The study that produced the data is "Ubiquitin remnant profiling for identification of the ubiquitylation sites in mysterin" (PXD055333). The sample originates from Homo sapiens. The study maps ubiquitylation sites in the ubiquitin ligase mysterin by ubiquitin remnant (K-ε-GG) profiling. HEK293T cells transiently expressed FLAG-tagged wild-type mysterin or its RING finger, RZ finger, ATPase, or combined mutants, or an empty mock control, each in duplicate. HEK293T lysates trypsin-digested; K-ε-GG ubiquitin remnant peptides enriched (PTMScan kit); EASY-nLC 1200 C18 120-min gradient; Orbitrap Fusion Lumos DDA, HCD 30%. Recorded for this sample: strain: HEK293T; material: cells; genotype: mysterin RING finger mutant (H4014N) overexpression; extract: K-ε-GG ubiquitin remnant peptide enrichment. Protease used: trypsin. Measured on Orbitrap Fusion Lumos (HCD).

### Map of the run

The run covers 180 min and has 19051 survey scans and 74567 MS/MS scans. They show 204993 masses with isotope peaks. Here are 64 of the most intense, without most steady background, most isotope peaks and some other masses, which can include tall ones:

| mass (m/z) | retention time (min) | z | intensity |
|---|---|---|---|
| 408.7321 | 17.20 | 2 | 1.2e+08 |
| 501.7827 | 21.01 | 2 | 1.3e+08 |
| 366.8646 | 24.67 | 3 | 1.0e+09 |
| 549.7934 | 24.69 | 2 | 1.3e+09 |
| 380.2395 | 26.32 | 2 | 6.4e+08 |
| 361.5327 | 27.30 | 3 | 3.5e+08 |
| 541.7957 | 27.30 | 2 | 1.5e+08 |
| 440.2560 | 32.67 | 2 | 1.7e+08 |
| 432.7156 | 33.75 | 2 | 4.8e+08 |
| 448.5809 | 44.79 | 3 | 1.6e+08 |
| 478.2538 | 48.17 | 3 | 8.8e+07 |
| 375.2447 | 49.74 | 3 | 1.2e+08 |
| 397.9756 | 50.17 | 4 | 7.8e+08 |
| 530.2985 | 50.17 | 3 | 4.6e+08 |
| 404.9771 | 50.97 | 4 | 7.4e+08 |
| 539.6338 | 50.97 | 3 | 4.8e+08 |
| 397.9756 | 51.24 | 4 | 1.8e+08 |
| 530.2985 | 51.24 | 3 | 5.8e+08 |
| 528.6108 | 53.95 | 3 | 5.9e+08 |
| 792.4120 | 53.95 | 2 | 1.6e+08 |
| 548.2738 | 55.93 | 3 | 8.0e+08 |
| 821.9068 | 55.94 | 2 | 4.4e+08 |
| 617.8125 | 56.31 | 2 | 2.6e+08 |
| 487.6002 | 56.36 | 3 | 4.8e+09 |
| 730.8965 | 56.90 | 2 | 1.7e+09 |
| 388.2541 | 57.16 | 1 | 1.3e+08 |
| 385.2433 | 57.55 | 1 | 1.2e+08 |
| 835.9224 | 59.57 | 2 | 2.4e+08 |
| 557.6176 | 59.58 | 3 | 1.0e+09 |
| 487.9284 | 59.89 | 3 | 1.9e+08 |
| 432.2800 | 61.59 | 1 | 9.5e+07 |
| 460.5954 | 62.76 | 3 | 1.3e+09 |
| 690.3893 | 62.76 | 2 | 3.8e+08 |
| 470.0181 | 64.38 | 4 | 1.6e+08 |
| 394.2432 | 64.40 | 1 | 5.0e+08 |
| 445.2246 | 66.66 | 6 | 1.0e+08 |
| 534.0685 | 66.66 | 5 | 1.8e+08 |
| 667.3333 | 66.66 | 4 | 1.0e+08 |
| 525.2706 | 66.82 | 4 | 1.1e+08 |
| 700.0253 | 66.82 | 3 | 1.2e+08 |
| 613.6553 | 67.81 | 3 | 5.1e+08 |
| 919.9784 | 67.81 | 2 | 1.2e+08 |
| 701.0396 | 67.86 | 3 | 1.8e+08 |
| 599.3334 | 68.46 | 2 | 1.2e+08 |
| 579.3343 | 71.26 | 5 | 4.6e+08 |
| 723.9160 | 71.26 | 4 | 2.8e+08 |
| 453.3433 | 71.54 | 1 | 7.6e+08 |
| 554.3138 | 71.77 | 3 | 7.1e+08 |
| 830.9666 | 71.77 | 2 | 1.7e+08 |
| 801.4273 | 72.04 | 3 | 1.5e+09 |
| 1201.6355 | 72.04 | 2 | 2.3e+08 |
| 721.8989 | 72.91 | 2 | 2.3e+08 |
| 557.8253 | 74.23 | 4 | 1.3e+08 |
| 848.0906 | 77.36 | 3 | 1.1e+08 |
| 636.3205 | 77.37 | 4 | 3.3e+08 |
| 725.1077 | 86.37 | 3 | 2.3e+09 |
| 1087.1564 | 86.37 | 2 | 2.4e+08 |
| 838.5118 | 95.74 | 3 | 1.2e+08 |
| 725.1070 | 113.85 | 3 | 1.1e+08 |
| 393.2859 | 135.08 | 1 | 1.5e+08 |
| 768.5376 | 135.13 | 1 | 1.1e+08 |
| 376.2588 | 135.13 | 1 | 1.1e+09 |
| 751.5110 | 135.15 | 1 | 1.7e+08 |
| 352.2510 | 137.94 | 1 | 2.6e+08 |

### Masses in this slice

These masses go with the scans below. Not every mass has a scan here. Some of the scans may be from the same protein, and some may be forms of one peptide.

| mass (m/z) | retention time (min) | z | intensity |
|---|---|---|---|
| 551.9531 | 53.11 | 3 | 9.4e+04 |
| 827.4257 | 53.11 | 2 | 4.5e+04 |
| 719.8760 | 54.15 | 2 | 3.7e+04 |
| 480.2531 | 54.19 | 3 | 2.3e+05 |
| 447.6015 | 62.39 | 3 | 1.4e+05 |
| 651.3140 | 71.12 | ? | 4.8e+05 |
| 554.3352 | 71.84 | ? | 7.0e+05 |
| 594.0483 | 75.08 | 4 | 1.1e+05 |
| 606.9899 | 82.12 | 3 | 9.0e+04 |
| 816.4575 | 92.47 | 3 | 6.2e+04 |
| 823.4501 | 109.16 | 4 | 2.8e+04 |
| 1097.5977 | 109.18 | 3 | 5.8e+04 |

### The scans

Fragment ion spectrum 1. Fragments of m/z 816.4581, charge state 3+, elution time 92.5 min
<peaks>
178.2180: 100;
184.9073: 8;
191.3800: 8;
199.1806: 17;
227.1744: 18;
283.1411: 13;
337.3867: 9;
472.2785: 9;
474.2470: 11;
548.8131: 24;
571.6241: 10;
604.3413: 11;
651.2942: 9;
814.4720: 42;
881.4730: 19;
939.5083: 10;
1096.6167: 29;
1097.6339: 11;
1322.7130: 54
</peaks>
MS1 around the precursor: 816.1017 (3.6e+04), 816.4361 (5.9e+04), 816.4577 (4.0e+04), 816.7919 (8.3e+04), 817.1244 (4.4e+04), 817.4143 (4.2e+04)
Peptide call: ILIMDVIEVVPEPGQPLTK(+114.04)NK
Posterior probability: 85%
Close rivals: ILIMDVIEVVPEPGQPLTKNK(+114.04), 5%
Too few site-determining ions to place the modification firmly.
Ions assigned for the leading candidate: 604.3413 y4; 814.4720 y6 +PL; 1096.6167 y9 +PGQ; 548.8131 y9^2; 1322.7130 y11 +PE; 227.1744 b2 +IL; 199.1806 a2; 283.1411 internal-PGQ

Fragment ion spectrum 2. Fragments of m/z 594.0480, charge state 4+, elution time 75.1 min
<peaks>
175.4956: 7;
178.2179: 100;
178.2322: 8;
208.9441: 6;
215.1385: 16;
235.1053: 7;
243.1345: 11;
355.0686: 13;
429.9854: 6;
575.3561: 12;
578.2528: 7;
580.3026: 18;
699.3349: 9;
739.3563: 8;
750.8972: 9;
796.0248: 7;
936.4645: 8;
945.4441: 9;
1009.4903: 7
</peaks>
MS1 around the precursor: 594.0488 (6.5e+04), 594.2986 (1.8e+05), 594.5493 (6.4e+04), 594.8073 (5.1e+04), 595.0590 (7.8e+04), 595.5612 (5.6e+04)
Peptide call: IELQEWEHVTC(+57.02)MK(+114.04)TVSLR
Posterior probability: 60%
Ions assigned: 575.3561 y5; 945.4441 y14^2; 1009.4903 y15^2 +Q; 243.1345 b2 +IE; 936.4645 y14-18^2; 215.1385 a2

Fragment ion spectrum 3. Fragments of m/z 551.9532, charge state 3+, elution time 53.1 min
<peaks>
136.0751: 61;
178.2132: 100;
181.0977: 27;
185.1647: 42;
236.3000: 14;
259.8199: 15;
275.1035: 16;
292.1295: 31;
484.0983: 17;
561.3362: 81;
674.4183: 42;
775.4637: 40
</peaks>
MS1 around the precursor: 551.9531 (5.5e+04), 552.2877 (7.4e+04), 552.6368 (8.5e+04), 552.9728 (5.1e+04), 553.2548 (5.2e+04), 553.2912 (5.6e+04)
Peptide call: YQEESK(+114.04)TLSLVSR
Posterior probability: 90%
Ions assigned: 561.3362 y5; 674.4183 y6 +L; 775.4637 y7 +T; 292.1295 b2 +YQ; 275.1035 b2-17; 136.0751 imm(Y)

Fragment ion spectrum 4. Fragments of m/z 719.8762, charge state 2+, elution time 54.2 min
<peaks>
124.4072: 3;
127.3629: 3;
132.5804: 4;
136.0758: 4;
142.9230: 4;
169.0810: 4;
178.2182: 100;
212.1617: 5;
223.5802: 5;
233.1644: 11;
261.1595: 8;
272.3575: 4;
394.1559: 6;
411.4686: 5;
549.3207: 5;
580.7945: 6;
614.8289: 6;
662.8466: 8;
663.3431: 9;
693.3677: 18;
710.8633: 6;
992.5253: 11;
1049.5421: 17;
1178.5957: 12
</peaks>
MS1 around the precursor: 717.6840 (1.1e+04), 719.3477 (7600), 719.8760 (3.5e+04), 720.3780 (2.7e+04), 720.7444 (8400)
Peptide call: LFEGGK(+114.04)GSVFQR
Posterior probability: 99%
Ions assigned: 549.3207 y4; 693.3677 y6 +GS; 992.5253 y8 +GK(+114.04); 1049.5421 y9 +G; 1178.5957 y10 +E; 663.3431 y11^2 +F; 261.1595 b2 +LF; 580.7945 y10-18^2; 233.1644 a2; 710.8633 parent-18^2

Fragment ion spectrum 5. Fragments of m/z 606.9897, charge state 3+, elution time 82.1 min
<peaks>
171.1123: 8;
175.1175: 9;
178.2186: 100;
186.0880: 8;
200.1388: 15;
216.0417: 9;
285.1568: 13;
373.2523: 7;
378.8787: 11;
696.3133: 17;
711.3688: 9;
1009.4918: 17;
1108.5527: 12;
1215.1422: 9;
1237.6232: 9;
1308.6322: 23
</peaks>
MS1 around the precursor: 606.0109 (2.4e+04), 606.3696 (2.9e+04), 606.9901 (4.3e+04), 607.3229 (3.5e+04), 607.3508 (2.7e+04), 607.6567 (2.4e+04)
Peptide call: VANIIAEVAK(+114.04)NEFMR
Posterior probability: 99%
Ions assigned: 175.1175 y1 +R; 696.3133 y5; 1009.4918 y7 +AK(+114.04); 1108.5527 y8 +V; 1237.6232 y9 +E; 1308.6322 y10 +A; 711.3688 y11^2 +I; 171.1123 b2 +VA; 285.1568 b3 +N; 186.0880 internal-AN

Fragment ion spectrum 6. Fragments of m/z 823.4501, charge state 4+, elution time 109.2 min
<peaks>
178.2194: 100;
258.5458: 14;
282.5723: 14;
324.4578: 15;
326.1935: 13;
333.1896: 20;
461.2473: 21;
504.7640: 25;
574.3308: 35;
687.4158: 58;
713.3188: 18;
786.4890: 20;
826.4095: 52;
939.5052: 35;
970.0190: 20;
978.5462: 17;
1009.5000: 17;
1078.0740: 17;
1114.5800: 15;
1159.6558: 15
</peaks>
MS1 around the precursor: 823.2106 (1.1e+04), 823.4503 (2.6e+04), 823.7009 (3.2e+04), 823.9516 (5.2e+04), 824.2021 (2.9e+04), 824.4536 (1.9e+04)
Peptide call: IPC(+57.02)VDAGLISPLVQLLNSK(+114.04)DQEVLLQTGR
Posterior probability: 90%
Ions assigned: 333.1896 y3 +TGR; 461.2473 y4 +Q; 574.3308 y5 +L; 687.4158 y6 +L; 786.4890 y7 +V; 978.5462 y16^2; 713.3188 b7; 826.4095 b8 +L; 939.5052 b9 +I; 970.0190 y16-17^2

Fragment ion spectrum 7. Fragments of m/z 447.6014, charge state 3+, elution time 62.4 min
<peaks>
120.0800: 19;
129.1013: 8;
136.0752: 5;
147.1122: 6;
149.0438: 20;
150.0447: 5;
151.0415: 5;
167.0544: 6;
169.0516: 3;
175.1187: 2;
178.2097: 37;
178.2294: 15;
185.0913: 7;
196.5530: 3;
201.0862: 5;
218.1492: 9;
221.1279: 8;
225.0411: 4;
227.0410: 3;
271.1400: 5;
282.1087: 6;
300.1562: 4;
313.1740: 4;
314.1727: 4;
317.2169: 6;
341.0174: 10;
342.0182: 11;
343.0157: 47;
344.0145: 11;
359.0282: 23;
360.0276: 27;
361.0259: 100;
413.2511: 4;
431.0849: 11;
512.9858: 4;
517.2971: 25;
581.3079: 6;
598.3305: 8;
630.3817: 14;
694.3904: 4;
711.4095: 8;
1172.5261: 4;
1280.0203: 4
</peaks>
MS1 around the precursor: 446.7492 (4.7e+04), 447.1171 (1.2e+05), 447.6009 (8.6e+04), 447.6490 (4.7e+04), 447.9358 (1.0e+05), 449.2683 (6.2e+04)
Peptide call: AK(+114.04)VANIIAEVAK
Posterior probability: 99%
Ions assigned: 147.1122 y1 +K; 218.1492 y2 +A; 317.2169 y3 +V; 517.2971 y5 +AE; 630.3817 y6 +I; 413.2511 b3 +AK(+114.04)V; 598.3305 b5 +AN; 711.4095 b6 +I; 129.1013 y1-18; 581.3079 b5-17; 694.3904 b6-17

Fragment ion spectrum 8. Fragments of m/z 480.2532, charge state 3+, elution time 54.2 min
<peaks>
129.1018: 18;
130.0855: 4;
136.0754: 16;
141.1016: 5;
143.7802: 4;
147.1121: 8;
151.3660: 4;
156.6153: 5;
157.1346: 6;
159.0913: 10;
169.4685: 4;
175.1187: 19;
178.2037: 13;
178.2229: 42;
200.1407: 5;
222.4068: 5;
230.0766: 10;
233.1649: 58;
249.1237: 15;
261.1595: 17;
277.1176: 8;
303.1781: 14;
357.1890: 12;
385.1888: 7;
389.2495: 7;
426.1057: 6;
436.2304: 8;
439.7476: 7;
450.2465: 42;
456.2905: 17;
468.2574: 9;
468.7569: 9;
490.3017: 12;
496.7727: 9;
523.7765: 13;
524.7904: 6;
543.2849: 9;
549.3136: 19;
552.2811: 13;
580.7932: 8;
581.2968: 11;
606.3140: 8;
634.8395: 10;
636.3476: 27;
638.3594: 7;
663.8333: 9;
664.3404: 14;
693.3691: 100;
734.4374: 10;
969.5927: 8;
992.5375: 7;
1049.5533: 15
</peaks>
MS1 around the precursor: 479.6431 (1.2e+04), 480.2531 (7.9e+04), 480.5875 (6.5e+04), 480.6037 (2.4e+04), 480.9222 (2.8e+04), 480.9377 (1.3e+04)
Same neutral mass as scan 4, in a different charge state and at about the same time. The peaks in common include that scan's b2, y4, y6, y8 and y9.
Peptide call: LFEGGK(+114.04)GSVFQR
Posterior probability: 99%
Ions assigned: 175.1187 y1 +R; 303.1781 y2 +Q; 450.2465 y3 +F; 549.3136 y4 +V; 636.3476 y5 +S; 693.3691 y6 +G; 468.2574 y7^2 +K(+114.04); 992.5375 y8 +G; 496.7727 y8^2; 1049.5533 y9 +G; 261.1595 b2 +LF; 580.7932 y10-18^2; 581.2968 y10-17^2; 233.1649 a2; 249.1237 internal-FE-28; 277.1176 internal-FE; 357.1890 internal-GGK(+114.04); 468.7569 y7^2 iso1

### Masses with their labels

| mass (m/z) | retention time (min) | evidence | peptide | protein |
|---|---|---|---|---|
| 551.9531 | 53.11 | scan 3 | YQEESK(+114.04)TLSLVSR | CPSF1 |
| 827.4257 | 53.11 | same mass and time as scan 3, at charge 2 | YQEESK(+114.04)TLSLVSR | CPSF1 |
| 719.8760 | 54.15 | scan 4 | LFEGGK(+114.04)GSVFQR | RAP1GDS1 |
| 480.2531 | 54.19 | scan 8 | LFEGGK(+114.04)GSVFQR | RAP1GDS1 |
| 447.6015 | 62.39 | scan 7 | AK(+114.04)VANIIAEVAK | RAP1GDS1 |
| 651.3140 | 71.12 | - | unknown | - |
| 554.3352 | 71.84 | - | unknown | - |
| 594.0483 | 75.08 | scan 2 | IELQEWEHVTC(+57.02)MK(+114.04)TVSLR (uncertain) | CPSF1, if the peptide is right |
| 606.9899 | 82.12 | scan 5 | VANIIAEVAK(+114.04)NEFMR | RAP1GDS1 |
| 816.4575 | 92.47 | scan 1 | ILIMDVIEVVPEPGQPLTK(+114.04)NK (site uncertain) | CPSF1 |
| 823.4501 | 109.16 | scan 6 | IPC(+57.02)VDAGLISPLVQLLNSK(+114.04)DQEVLLQTGR | RAP1GDS1 |
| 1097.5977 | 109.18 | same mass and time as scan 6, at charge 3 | IPC(+57.02)VDAGLISPLVQLLNSK(+114.04)DQEVLLQTGR | RAP1GDS1 |

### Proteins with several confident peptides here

- Scans 1 and 3: 2 peptides of Cleavage and polyadenylation specificity factor subunit 1 (CPSF1, Q10570). These scans cover residues 1139-1159 and 1236-1248 of its 1443 residues. Scan 2 may belong here too.
- Scans 4, 5, 6, 7 and 8: 4 peptides of Rap1 GTPase-GDP dissociation stimulator 1 (RAP1GDS1, P52306). These scans cover residues 66-111 and 309-320 of its 607 residues.